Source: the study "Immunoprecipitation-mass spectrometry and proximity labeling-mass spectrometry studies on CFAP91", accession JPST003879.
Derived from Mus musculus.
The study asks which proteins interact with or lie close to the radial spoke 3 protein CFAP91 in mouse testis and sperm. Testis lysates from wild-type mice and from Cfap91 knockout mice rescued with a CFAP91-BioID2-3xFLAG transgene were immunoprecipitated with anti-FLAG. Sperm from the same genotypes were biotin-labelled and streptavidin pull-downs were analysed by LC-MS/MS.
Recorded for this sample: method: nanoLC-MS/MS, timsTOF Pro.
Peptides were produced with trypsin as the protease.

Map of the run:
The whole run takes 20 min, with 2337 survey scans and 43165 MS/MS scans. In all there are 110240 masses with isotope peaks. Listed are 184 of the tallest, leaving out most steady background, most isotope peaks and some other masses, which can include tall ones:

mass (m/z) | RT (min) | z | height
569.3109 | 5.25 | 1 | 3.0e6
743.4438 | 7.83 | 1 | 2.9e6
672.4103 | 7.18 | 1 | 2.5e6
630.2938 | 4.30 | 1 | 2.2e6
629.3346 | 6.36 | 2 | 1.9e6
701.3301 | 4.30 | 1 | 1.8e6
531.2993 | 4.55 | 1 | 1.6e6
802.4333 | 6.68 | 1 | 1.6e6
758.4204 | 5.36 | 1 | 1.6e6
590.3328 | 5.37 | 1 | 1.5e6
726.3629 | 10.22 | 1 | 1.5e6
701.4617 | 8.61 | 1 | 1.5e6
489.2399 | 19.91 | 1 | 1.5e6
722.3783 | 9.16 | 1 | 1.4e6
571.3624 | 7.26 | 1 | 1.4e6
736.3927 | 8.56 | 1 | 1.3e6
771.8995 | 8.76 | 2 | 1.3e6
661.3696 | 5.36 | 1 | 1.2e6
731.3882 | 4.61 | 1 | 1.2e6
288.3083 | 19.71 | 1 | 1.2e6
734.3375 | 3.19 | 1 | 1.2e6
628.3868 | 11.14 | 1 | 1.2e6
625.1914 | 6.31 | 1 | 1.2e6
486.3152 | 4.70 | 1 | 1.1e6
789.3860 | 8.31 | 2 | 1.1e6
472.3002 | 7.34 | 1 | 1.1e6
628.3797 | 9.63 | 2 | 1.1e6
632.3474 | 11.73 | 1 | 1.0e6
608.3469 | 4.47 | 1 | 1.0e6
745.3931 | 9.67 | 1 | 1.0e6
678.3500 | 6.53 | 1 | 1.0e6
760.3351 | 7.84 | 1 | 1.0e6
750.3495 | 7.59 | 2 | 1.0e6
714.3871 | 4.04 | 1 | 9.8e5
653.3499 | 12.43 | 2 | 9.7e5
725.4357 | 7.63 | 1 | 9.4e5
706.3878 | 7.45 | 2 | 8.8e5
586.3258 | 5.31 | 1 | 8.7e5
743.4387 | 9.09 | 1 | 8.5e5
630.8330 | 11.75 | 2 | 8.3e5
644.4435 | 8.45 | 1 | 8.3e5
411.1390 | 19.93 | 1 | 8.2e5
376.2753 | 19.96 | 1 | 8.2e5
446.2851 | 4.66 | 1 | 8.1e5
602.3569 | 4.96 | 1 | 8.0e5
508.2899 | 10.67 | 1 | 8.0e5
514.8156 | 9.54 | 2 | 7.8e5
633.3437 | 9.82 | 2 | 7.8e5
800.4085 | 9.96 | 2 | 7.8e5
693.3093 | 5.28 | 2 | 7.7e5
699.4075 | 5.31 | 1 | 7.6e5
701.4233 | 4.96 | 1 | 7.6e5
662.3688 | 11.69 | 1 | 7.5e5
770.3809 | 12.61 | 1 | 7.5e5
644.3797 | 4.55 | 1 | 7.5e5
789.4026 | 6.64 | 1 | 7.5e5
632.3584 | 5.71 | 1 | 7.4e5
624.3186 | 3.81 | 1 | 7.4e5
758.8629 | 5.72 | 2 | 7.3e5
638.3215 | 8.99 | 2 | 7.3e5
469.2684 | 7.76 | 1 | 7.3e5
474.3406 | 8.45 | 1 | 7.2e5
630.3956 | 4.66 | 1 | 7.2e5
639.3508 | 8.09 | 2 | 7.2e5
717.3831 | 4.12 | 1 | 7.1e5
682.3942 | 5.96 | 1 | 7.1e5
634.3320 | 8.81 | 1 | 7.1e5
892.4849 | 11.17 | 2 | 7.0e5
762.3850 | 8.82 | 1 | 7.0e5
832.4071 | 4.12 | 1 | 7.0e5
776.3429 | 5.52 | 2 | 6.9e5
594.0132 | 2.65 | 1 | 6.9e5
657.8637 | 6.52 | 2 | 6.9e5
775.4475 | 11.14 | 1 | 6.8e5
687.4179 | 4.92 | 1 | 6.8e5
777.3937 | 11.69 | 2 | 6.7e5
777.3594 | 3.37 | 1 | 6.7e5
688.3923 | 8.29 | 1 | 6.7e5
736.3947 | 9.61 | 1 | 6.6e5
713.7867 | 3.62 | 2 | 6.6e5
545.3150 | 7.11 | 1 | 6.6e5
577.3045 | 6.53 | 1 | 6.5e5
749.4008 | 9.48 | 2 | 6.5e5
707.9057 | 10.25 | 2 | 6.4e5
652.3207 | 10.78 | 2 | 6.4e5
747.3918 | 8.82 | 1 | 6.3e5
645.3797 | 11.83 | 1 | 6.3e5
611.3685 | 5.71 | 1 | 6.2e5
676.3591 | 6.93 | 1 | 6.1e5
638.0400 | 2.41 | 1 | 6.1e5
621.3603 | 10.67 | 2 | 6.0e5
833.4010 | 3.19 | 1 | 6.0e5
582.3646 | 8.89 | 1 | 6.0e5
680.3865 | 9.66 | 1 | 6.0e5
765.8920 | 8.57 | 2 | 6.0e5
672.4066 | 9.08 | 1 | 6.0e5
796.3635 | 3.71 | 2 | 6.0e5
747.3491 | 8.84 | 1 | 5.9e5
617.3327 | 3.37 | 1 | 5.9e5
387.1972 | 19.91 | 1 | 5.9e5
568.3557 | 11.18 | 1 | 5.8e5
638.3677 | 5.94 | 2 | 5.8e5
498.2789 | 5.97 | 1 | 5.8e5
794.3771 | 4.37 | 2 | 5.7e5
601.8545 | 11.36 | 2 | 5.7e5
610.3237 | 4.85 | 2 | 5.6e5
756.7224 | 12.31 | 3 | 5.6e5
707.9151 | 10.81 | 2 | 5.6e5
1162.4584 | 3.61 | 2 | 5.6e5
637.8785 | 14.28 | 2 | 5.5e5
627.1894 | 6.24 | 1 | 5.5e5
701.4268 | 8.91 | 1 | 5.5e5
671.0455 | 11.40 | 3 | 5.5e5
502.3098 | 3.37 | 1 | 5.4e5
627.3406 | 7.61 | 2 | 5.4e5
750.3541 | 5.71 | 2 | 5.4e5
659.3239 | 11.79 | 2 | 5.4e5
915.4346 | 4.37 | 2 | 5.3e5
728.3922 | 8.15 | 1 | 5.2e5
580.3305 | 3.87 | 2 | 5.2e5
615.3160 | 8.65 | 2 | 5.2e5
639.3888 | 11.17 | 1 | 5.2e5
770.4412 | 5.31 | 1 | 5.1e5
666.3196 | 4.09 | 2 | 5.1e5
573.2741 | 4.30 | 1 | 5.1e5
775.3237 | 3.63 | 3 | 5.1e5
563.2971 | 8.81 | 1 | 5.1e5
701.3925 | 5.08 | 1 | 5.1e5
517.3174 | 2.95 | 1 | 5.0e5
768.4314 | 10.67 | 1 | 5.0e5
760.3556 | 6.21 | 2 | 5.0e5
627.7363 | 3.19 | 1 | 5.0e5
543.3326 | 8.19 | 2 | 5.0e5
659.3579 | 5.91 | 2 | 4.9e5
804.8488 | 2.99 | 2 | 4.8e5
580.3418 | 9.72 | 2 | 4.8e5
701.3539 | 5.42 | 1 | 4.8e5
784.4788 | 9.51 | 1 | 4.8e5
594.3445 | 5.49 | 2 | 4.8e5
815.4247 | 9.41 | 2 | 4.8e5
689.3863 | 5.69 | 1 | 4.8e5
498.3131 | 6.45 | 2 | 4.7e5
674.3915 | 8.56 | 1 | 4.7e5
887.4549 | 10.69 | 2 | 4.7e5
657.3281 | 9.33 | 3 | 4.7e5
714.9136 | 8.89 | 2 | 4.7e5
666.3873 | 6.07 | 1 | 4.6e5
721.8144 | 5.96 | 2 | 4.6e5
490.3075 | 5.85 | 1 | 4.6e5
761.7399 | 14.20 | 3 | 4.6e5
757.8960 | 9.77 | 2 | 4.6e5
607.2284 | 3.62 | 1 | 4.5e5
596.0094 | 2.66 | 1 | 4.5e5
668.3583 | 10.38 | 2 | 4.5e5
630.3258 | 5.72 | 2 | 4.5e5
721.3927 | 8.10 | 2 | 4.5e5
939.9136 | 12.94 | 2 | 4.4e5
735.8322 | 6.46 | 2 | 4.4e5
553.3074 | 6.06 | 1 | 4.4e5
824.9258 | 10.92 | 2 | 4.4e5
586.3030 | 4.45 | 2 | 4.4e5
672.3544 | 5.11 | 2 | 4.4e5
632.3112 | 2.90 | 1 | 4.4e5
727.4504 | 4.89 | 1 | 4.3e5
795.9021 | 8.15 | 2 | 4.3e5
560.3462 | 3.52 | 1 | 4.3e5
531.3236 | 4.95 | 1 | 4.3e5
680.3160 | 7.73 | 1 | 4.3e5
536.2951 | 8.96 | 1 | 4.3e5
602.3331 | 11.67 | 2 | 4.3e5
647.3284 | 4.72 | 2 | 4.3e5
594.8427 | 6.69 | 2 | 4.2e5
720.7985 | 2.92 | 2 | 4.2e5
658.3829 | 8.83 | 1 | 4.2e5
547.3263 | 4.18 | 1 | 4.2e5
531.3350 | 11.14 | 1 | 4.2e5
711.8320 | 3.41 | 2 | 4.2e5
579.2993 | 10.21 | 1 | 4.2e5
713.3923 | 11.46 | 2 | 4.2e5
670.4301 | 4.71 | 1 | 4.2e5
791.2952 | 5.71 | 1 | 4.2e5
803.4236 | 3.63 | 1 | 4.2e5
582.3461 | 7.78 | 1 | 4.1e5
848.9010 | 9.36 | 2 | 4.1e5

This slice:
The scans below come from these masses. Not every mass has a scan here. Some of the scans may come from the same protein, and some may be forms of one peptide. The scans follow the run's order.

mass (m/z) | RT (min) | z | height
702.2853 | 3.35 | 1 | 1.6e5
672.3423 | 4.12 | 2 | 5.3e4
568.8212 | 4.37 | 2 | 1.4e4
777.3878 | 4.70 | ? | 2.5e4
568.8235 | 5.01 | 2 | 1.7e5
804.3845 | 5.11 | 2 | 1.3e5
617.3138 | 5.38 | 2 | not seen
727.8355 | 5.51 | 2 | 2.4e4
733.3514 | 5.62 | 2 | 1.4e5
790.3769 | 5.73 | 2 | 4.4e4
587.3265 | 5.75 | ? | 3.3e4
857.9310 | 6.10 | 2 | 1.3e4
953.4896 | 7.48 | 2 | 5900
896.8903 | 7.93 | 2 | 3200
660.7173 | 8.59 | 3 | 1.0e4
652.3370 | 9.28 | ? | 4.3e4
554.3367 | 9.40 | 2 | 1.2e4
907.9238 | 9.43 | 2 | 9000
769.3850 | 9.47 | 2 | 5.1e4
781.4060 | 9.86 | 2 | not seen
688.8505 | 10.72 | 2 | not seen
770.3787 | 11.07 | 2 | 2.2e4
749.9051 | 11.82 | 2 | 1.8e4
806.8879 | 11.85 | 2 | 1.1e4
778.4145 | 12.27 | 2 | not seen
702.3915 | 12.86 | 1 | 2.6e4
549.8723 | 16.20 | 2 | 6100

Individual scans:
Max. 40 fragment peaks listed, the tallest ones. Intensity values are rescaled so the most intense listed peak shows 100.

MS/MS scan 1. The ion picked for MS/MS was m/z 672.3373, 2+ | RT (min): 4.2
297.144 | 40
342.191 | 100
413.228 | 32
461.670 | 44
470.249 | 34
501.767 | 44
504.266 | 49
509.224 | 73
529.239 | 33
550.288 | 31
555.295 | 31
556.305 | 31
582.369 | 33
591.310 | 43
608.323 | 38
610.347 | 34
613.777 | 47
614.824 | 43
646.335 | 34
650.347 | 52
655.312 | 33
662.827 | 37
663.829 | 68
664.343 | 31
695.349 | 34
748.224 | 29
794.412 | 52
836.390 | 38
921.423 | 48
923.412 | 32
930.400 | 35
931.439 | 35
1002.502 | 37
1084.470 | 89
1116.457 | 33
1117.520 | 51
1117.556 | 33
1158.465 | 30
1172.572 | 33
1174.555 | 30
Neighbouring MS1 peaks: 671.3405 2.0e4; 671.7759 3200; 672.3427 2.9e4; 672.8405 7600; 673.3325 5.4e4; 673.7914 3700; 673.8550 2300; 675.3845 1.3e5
Ions assigned: none made
Best match: none found

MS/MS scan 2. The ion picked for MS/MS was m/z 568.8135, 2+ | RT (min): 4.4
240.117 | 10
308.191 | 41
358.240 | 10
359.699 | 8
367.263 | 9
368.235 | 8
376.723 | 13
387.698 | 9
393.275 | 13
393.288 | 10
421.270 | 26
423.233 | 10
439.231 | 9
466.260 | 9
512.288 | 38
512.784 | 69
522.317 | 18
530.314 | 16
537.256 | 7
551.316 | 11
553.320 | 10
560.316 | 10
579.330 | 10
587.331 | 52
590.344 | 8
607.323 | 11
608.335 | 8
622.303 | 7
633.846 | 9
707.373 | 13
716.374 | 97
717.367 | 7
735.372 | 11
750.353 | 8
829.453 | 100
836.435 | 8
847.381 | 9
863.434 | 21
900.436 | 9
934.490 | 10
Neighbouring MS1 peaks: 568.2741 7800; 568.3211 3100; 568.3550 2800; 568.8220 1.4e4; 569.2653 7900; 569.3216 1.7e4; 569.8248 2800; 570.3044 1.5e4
Ions assigned:
530.314: y5
587.331: y6
829.453: y8
607.323: b6
735.372: b8
717.367: b8-18
707.373: a8
Best match: GLHELGAGARR
Match probability: 80%
Source protein: Uncharacterized protein (Cuta, Q9CVL5), if the peptide is right

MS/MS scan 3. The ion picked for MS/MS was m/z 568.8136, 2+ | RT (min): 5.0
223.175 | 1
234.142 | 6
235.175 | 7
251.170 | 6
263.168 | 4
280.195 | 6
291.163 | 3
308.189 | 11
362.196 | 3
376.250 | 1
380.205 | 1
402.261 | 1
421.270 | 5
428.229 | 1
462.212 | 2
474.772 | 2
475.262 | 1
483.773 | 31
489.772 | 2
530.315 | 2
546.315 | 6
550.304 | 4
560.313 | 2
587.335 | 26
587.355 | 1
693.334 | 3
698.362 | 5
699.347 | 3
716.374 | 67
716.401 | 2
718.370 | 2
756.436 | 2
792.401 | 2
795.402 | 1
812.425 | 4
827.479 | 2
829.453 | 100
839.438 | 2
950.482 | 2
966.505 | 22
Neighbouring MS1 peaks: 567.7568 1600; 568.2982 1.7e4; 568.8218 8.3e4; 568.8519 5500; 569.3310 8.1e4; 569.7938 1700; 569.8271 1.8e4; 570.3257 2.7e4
Ions assigned:
402.261: y3
530.315: y5
587.335: y6
829.453: y8
966.505: y9
483.773: y9^2
550.304: b5
812.425: y8-17
560.313: parent-17^2
Best match: GLHELGAGARR
Match probability: 75%
Also possible: GLHLEGAGARR, probability 15%
The peaks leave doubt about the order of one residue pair.
Source protein: Uncharacterized protein (Cuta, Q9CVL5), if the peptide is right

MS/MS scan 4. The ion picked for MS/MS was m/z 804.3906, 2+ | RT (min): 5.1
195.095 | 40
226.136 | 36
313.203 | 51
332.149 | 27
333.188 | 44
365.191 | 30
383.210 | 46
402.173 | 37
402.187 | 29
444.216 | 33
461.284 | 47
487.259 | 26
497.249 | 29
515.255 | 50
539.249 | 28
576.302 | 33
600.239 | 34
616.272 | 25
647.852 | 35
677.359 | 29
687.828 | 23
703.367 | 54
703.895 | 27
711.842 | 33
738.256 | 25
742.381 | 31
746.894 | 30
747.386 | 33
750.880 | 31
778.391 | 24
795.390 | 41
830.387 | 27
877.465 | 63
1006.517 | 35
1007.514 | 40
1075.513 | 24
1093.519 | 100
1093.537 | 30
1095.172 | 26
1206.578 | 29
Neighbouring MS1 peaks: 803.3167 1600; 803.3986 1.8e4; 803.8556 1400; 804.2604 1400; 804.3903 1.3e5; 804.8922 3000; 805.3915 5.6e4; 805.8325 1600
Ions assigned:
576.302: y5
677.359: y6
778.391: y7
877.465: y8
1006.517: y9
1093.537: y10
703.367: y13^2
746.894: y14^2
515.255: b5
830.387: b8
1075.513: y10-18
795.390: parent-18^2
1007.514: y9 isotope
Best match: DSQALSEVTTDKGEK
Match probability: 99%
Source protein: Pericentrin (Pcnt, P48725)

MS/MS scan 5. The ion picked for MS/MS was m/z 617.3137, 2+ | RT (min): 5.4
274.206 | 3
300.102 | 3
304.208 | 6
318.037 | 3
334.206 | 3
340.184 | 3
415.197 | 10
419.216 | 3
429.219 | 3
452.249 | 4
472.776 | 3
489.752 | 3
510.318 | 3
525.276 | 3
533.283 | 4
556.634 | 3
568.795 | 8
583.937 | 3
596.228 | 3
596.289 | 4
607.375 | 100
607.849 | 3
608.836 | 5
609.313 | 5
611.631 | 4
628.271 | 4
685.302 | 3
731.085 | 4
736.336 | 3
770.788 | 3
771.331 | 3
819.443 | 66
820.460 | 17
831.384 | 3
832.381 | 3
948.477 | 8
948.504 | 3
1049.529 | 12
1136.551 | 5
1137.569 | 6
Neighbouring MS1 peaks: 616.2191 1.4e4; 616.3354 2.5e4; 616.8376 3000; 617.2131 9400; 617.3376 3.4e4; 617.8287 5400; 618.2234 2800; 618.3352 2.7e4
Ions assigned:
510.318: y4
607.375: y5
819.443: y7
948.477: y8
1049.529: y9
525.276: y9^2
1136.551: y10
568.795: y10^2
Best match: PSTEPDPHVVR
Match probability: 99%
Source protein: Heterogeneous nuclear ribonucleoprotein U-like protein 1 (Hnrnpul1, Q8VDM6)

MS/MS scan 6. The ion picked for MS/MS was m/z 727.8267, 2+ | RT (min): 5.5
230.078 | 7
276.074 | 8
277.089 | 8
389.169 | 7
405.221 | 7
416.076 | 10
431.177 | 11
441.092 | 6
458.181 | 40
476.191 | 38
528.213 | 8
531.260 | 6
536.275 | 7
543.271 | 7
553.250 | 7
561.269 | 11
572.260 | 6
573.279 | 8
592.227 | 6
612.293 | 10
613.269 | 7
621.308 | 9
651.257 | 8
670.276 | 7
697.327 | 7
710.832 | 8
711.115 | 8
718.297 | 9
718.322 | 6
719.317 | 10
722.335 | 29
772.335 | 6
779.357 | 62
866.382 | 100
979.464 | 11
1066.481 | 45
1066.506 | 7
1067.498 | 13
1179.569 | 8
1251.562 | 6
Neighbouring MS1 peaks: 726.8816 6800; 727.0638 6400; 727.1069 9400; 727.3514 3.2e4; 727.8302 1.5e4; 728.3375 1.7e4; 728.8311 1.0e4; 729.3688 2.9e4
Ions assigned:
536.275: y5
722.335: y7
779.357: y8
866.382: y9
979.464: y10
1066.506: y11
1179.569: y12
772.335: b8-18
719.317: parent-17^2
Best match: C[+57.0215]DLSLSGGESSSQK
Match probability: 99%
Source protein: Damage-control phosphatase ARMT1 (Armt1, A6H630)

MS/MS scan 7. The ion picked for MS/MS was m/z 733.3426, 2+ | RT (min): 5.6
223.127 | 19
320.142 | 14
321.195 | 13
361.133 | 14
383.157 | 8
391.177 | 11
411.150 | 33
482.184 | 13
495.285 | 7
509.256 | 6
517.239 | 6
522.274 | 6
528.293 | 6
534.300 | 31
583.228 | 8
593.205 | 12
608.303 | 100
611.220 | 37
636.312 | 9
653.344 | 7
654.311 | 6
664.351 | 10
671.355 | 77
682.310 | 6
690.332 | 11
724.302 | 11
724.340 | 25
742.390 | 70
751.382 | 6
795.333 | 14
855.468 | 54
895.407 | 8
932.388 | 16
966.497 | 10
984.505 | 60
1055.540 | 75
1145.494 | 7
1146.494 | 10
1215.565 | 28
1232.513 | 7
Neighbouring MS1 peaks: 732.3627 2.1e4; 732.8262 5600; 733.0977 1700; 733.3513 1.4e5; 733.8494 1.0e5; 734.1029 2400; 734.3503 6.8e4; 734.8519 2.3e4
Ions assigned:
671.355: y6
742.390: y7
855.468: y8
984.505: y9
1055.540: y10
1215.565: y11
608.303: y11^2
611.220: b5
724.302: b6
795.333: b7
932.388: b8
1145.494: b10
1232.513: b11
653.344: y6-18
654.311: y6-17
966.497: y9-18
593.205: b5-18
724.340: parent-18^2
1146.494: b10 isotope
Best match: SYC[+57.0215]AEIAHNVSSK
Match probability: 99%
Source protein: Large ribosomal subunit protein eL32 (Rpl32, P62911)

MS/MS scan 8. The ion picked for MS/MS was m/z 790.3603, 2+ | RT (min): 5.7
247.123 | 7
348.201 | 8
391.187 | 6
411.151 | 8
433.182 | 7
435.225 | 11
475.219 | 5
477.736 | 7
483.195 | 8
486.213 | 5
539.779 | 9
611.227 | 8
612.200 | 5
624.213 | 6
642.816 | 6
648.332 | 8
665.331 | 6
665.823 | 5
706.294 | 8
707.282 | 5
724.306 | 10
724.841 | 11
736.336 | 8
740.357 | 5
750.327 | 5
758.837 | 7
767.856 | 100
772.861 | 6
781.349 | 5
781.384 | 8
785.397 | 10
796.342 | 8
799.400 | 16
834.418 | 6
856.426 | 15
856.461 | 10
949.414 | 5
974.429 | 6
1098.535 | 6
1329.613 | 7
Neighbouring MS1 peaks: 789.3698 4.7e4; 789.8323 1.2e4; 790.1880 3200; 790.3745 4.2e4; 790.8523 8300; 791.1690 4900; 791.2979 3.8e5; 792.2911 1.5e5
Against scan 7, the neutral mass is about 114.04 Da heavier. Shared peaks include scan 7's b6. Moved by the same mass: that scan's y6 to 785.397 (y7 here), y7 to 856.426 (y8 here), y9 to 1098.535 (y10 here), y11 to 1329.613 (y12 here).
Ions assigned:
435.225: y4
648.332: y6
785.397: y7
856.426: y8
1098.535: y10
1329.613: y12
724.306: b6
706.294: b6-18
781.349: parent-18^2
Best match: SYC[+57.0215]AEIAHNVSSKN
Match probability: 85%
Source protein: Large ribosomal subunit protein eL32 (Rpl32, P62911)

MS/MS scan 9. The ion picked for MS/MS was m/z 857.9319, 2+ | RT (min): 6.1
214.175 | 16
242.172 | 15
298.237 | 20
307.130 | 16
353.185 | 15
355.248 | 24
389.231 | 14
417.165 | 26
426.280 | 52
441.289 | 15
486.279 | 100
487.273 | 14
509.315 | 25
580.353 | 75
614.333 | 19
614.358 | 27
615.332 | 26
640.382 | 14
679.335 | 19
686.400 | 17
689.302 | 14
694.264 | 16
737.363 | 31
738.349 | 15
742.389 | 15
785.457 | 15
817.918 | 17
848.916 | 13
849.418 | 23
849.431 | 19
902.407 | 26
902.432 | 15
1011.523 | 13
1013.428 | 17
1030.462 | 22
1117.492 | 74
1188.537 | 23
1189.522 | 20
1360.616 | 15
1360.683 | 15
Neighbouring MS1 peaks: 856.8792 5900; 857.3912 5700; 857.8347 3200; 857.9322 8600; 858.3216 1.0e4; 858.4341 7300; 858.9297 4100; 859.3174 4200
Ions assigned:
614.333: y6
742.389: y7
902.407: y8
1030.462: y9
1117.492: y10
1188.537: y11
1360.616: y13
737.363: y14^2
1013.428: y9-17
509.315: b5-18
580.353: b6-18
848.916: parent-18^2
849.418: parent-17^2
Best match: [+57.0215]-ALLATASQC[+57.0215]QQPAGNK
Match probability: 65%
Source protein: Adenylyl cyclase-associated protein 1 (Cap1, P40124), if the peptide is right

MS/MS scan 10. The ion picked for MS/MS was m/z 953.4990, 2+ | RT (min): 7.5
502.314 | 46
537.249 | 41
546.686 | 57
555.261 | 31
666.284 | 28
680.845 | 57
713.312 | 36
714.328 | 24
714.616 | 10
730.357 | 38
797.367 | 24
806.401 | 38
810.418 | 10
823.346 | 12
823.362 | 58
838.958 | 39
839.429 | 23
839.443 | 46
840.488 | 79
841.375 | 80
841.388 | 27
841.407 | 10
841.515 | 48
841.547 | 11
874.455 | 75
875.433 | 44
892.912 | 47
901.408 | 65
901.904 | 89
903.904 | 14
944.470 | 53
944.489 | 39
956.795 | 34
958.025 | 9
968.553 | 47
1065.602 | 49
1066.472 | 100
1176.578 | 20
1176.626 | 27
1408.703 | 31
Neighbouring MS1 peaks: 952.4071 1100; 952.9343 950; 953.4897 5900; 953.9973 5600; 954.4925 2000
Ions assigned:
840.488: y7
968.553: y8
1065.602: y9
810.418: y16^2
874.455: y18^2
555.261: b8
713.312: b10
841.375: b11
1066.472: b13
1176.626: y10-17
537.249: b8-18
823.362: b11-18
944.489: parent-18^2
Best match: ASAGPGGGGTQPQPQLNQLK
Match probability: 90%
Source protein: Probable ATP-dependent RNA helicase DDX6 (Ddx6, P54823)

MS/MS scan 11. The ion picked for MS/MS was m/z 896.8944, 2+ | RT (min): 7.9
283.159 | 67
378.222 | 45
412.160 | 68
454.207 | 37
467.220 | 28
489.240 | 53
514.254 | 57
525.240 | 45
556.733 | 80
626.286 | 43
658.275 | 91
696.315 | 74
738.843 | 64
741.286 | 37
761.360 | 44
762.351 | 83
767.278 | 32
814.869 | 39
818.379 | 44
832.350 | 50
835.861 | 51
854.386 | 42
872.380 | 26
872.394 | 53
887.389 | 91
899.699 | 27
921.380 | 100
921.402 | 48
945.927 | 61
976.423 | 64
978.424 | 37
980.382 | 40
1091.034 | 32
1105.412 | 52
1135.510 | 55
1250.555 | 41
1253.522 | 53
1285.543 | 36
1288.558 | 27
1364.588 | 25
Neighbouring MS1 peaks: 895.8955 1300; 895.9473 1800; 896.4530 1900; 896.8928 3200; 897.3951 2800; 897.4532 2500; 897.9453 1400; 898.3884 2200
Ions assigned:
761.360: y7
921.380: y8
1135.510: y10
1250.555: y11
658.275: b7
872.394: b9
525.240: b6-18
854.386: b9-18
Best match: DAGADLDTIC[+57.0215]TDNAQGR
Match probability: 90%
Source protein: Centrosome and spindle pole associated protein 1 (Cspp1, B2RX88)

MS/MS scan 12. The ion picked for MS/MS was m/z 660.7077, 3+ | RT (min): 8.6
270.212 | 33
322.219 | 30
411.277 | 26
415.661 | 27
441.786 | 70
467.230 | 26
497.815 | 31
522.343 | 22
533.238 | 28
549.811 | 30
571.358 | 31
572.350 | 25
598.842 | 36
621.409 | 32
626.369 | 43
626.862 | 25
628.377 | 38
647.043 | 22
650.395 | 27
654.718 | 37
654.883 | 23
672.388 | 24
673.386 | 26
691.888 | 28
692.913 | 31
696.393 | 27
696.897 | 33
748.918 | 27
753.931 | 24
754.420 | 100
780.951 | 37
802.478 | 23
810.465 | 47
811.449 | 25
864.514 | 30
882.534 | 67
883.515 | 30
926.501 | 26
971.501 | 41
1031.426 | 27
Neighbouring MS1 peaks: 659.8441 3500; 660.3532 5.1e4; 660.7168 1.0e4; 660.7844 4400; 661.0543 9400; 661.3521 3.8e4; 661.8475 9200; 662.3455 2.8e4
Ions assigned:
571.358: y5
672.388: y6
882.534: y8
626.369: b5
754.420: b6
549.811: b9^2
654.883: b11^2
753.931: b13^2
810.465: b14^2
864.514: y8-18
696.393: b12-18^2
654.718: parent-18^3
696.897: b12-18^2 isotope
Best match: LRNELQTDKPITPLVDK
Match probability: 90%
Source protein: Damage-control phosphatase ARMT1 (Armt1, A6H630)

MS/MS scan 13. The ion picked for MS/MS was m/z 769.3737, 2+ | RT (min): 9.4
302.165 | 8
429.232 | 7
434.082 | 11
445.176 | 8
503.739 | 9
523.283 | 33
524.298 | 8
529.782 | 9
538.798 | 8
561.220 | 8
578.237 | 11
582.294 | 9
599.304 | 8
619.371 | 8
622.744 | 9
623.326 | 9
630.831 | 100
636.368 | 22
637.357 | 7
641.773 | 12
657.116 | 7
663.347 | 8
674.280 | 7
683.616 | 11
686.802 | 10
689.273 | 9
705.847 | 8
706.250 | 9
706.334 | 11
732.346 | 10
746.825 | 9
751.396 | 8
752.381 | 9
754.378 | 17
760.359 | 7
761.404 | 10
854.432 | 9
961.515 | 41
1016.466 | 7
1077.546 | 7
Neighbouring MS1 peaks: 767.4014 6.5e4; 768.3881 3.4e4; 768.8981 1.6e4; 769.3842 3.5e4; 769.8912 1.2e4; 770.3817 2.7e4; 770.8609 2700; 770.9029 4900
Ions assigned:
523.283: y4
636.368: y5
751.396: y6
582.294: y10^2
630.831: y11^2
674.280: b6
529.782: y9-18^2
445.176: b4-17
Best match: YNPSDPIDIPNHR
Match probability: 99%
Source protein: Piwi-like protein 1 (Piwil1, Q9JMB7)

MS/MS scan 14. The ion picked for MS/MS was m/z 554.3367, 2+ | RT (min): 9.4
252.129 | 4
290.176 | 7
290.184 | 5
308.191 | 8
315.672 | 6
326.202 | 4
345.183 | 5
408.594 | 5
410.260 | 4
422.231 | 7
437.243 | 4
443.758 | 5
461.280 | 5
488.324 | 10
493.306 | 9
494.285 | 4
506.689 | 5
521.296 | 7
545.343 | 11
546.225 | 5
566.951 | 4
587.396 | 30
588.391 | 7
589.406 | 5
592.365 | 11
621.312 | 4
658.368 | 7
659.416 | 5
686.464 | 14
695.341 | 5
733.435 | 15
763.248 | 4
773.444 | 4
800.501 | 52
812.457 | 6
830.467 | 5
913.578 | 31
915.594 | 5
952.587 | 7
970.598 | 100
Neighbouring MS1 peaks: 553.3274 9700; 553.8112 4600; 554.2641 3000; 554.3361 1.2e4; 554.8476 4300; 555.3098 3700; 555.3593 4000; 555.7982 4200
Ions assigned:
488.324: y4
587.396: y5
686.464: y6
800.501: y7
913.578: y8
970.598: y9
733.435: b7
952.587: y9-18
Best match: HGLNVVLISR
Match probability: 99%
Source protein: 17-beta-hydroxysteroid dehydrogenase type 3 (Hsd17b3, P70385)

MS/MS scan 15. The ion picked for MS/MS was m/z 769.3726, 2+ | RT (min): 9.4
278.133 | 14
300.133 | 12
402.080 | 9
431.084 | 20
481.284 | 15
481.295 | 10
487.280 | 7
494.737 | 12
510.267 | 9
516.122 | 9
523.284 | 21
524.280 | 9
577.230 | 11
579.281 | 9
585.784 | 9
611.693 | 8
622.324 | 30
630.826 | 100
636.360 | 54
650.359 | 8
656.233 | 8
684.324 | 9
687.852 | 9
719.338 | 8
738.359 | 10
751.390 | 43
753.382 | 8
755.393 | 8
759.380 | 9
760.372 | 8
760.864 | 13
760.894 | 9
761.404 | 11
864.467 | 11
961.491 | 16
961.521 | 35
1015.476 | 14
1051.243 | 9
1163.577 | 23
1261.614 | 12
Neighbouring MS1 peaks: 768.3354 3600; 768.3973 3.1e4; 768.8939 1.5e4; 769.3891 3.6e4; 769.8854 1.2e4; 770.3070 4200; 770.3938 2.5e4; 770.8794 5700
The same precursor as scan 13 and at about the same time. Shared peaks include scan 13's y5, y6 and y11^2.
Ions assigned:
636.360: y5
751.390: y6
864.467: y7
961.521: y8
1163.577: y10
630.826: y11^2
687.852: y12^2
577.230: b5
1015.476: b9
760.372: parent-18^2
760.864: parent-17^2
Best match: YNPSDPIDIPNHR
Match probability: 99%
Source protein: Piwi-like protein 1 (Piwil1, Q9JMB7)

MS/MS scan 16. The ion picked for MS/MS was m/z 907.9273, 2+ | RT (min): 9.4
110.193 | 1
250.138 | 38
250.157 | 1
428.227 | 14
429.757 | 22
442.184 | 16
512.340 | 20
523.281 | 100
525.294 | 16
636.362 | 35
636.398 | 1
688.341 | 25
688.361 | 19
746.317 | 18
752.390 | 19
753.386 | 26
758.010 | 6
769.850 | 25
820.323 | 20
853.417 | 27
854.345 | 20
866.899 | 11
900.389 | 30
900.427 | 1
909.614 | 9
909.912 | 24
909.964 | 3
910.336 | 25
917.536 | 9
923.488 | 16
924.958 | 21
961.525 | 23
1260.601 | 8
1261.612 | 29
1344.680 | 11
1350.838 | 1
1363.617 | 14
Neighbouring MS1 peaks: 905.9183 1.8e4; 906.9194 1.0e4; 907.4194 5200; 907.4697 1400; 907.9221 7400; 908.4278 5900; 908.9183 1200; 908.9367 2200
Relative to scan 15, the neutral mass is about 277.11 Da heavier. Recurring here: scan 15's y5 and y8. Moved by the same mass: that scan's b5 to 854.345 (b7 here).
Ions assigned:
523.281: y4
636.362: y5
961.525: y8
854.345: b7
Best match: NYYNPSDPIDIPNHR
Match probability: 60%
Source protein: Piwi-like protein 1 (Piwil1, Q9JMB7), if the peptide is right

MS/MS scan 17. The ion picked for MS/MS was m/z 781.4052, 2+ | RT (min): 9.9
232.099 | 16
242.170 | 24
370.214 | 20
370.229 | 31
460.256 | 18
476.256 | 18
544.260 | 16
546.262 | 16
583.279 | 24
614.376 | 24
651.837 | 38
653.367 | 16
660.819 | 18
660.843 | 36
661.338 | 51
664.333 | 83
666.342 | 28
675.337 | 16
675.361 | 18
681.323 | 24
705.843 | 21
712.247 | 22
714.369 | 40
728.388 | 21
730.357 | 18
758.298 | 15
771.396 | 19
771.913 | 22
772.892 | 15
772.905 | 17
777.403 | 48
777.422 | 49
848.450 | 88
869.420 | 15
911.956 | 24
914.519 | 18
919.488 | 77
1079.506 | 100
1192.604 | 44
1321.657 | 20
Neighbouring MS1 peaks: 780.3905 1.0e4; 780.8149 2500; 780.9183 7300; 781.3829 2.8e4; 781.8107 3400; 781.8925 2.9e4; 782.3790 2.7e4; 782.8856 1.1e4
Ions assigned:
664.333: y6
777.403: y7
848.450: y8
919.488: y9
1079.506: y10
1192.604: y11
660.843: y12^2
370.214: b3
714.369: b6
546.262: y5-17
651.837: y12-18^2
772.892: parent-17^2
Best match: LQQLC[+57.0215]AALTSTEAR
Match probability: 99%
Source protein: Pericentrin (Pcnt, P48725)

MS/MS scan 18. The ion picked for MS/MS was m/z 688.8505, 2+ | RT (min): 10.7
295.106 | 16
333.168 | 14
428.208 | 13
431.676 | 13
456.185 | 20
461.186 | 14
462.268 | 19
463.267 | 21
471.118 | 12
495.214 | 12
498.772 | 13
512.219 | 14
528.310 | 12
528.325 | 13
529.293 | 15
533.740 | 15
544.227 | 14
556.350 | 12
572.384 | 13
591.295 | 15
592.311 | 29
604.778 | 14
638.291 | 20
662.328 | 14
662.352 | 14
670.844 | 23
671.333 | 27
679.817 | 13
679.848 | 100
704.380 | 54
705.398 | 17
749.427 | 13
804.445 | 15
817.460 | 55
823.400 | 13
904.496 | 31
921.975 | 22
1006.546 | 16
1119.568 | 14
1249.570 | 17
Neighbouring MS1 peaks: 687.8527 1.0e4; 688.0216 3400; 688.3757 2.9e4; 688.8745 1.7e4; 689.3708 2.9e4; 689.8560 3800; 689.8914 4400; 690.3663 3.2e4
Ions assigned:
591.295: y5
704.380: y6
817.460: y7
904.496: y8
1119.568: y10
679.848: parent-18^2
Best match: QENTSLLESLDK
Match probability: 90%
Source protein: Pericentrin (Pcnt, P48725)

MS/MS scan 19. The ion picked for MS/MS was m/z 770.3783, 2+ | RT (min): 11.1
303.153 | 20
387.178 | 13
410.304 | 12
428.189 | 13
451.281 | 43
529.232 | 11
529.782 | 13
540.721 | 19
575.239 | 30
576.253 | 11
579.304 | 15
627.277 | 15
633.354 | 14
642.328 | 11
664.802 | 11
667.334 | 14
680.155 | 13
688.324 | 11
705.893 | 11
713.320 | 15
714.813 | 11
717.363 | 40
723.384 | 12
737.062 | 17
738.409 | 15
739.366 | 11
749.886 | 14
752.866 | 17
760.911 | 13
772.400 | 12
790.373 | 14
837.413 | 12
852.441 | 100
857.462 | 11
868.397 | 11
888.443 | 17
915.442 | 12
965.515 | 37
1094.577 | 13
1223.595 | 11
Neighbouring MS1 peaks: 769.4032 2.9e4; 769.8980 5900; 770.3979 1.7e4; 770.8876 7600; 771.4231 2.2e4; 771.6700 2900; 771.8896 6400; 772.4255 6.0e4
Ions assigned:
852.441: y6
965.515: y7
1094.577: y8
1223.595: y9
575.239: b5
688.324: b6
Best match: [+57.0215]-GTTEEIC[+57.0215]QIYLR
Match probability: 35%
Source protein: Eukaryotic translation initiation factor 3 subunit C (Eif3c, Q8R1B4), if the peptide is right

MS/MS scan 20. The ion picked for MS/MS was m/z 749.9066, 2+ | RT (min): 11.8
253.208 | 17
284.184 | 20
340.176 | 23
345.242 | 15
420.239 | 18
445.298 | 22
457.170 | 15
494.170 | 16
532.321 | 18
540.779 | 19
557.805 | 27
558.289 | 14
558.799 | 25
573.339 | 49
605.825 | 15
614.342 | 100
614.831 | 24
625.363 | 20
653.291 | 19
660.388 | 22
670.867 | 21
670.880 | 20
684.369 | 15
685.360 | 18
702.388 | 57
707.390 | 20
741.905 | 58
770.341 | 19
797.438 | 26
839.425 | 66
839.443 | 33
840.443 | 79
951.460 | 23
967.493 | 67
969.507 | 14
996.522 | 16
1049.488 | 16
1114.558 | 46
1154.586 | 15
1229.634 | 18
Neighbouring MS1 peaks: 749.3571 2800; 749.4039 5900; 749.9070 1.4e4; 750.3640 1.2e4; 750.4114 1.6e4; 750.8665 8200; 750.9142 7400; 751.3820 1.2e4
Ions assigned:
573.339: y5
702.388: y6
839.443: y7
967.493: y8
1114.558: y9
614.342: y10^2
670.867: y11^2
532.321: b5
660.388: b6
797.438: b7
1154.586: b10
684.369: y6-18
685.360: y6-17
605.825: y10-17^2
Best match: SALLFQHEDLIGR
Match probability: 99%
Source protein: Piwi-like protein 1 (Piwil1, Q9JMB7)

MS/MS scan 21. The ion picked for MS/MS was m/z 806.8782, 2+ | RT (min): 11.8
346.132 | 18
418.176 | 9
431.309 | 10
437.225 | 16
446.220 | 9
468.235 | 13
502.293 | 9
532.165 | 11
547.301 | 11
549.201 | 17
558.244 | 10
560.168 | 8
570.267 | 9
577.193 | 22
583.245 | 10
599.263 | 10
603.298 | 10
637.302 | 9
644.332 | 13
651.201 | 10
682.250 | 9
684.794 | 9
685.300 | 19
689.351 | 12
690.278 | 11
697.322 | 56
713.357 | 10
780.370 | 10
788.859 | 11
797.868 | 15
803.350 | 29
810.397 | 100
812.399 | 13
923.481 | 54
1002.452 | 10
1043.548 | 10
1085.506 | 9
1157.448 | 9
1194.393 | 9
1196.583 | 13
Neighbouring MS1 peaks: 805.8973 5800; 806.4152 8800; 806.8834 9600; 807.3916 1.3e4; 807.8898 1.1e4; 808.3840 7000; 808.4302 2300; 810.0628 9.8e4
Ions assigned:
697.322: y5
810.397: y6
923.481: y7
1196.583: y9
577.193: b5
690.278: b6
803.350: b7
689.351: y11-18^2
560.168: b5-17
797.868: parent-18^2
Best match: C[+57.0215]GQAC[+57.0215]LLLTEYER
Match probability: 90%
Source protein: Inactive peptidyl-prolyl cis-trans isomerase FKBP6 (Fkbp6, Q91XW8)

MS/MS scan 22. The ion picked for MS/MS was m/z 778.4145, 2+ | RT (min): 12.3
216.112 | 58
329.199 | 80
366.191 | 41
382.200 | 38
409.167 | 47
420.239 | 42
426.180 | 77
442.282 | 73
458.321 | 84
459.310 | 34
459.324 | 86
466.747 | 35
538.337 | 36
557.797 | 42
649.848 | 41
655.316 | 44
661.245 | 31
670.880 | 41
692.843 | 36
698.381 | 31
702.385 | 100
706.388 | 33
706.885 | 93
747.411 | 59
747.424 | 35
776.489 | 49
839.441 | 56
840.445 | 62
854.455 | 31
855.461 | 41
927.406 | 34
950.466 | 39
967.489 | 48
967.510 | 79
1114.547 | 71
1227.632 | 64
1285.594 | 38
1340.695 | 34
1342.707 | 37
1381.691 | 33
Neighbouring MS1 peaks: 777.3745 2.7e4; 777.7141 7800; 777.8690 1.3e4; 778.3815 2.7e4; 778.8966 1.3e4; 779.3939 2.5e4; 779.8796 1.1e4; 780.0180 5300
Ions assigned:
702.385: y6
839.441: y7
967.489: y8
1114.547: y9
1227.632: y10
670.880: y11^2
706.388: y12^2
854.455: b7
1381.691: b12
950.466: y8-17
Best match: [+57.0215]-SALLFQHEDLIGR
Match probability: 45%
Source protein: Piwi-like protein 1 (Piwil1, Q9JMB7), if the peptide is right

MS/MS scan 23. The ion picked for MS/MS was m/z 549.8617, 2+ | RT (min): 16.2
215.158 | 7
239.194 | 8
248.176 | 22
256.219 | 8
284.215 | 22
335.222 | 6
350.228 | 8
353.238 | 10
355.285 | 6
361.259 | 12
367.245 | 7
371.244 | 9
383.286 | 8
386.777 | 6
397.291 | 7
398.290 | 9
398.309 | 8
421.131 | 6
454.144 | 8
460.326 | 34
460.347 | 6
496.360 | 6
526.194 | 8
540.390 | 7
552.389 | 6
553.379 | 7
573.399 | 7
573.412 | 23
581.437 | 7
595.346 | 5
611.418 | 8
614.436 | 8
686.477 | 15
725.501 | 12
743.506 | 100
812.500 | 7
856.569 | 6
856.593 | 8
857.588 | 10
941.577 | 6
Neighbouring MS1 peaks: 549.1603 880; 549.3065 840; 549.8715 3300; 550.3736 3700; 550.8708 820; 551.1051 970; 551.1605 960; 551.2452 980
Ions assigned:
573.399: y5
686.477: y6
743.506: y7
856.593: y8
725.501: y7-18
Best match: ELIGLIVLTK
Match probability: 90%
Source protein: Piwi-like protein 1 (Piwil1, Q9JMB7)

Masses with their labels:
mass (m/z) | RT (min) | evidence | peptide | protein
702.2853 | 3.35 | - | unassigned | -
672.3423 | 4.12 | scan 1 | unassigned | -
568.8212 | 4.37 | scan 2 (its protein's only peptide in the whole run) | GLHELGAGARR (uncertain) | Cuta, if the peptide is right (rests on one peptide)
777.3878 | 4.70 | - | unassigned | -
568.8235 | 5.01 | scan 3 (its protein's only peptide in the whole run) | GLHELGAGARR (uncertain) | Cuta, if the peptide is right (rests on one peptide)
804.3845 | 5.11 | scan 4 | DSQALSEVTTDKGEK | Pcnt
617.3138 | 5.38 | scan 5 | PSTEPDPHVVR | Hnrnpul1
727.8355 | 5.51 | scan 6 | C[+57.0215]DLSLSGGESSSQK | Armt1
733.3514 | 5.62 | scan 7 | SYC[+57.0215]AEIAHNVSSK | Rpl32
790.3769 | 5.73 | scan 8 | SYC[+57.0215]AEIAHNVSSKN | Rpl32
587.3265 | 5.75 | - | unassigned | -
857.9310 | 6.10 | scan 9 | [+57.0215]-ALLATASQC[+57.0215]QQPAGNK (uncertain) | Cap1, if the peptide is right
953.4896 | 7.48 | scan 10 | ASAGPGGGGTQPQPQLNQLK | Ddx6
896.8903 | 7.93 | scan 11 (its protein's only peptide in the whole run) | DAGADLDTIC[+57.0215]TDNAQGR | Cspp1 (rests on one peptide)
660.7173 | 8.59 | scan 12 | LRNELQTDKPITPLVDK | Armt1
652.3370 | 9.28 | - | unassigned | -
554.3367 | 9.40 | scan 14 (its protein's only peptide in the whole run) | HGLNVVLISR | Hsd17b3 (rests on one peptide)
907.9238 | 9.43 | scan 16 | NYYNPSDPIDIPNHR (uncertain) | Piwil1, if the peptide is right
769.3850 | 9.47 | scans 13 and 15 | YNPSDPIDIPNHR | Piwil1
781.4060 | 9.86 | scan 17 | LQQLC[+57.0215]AALTSTEAR | Pcnt
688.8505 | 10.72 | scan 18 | QENTSLLESLDK | Pcnt
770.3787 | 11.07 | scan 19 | [+57.0215]-GTTEEIC[+57.0215]QIYLR (only a guess) | Eif3c, if the peptide is right
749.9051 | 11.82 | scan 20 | SALLFQHEDLIGR | Piwil1
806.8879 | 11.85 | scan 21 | C[+57.0215]GQAC[+57.0215]LLLTEYER | Fkbp6
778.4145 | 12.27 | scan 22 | [+57.0215]-SALLFQHEDLIGR (only a guess) | Piwil1, if the peptide is right
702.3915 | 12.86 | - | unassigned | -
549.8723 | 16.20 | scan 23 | ELIGLIVLTK | Piwil1

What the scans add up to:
- Scans 4, 17 and 18: 3 peptides of Pericentrin (Pcnt, P48725). These scans cover residues 2070-2084, 2180-2193 and 2259-2270 of its 2898 residues.
- Scans 6 and 12: 2 peptides of Damage-control phosphatase ARMT1 (Armt1, A6H630). These scans cover residues 65-81 and 193-206 of its 439 residues.
- Scans 7 and 8: 2 peptides of Large ribosomal subunit protein eL32 (Rpl32, P62911). These scans cover residues 94-107 of its 135 residues.
- Scans 13, 15, 20 and 23: 3 peptides of Piwi-like protein 1 (Piwil1, Q9JMB7). These scans cover residues 148-160, 234-246 and 303-312 of its 862 residues. Scans 16 and 22 may belong here too.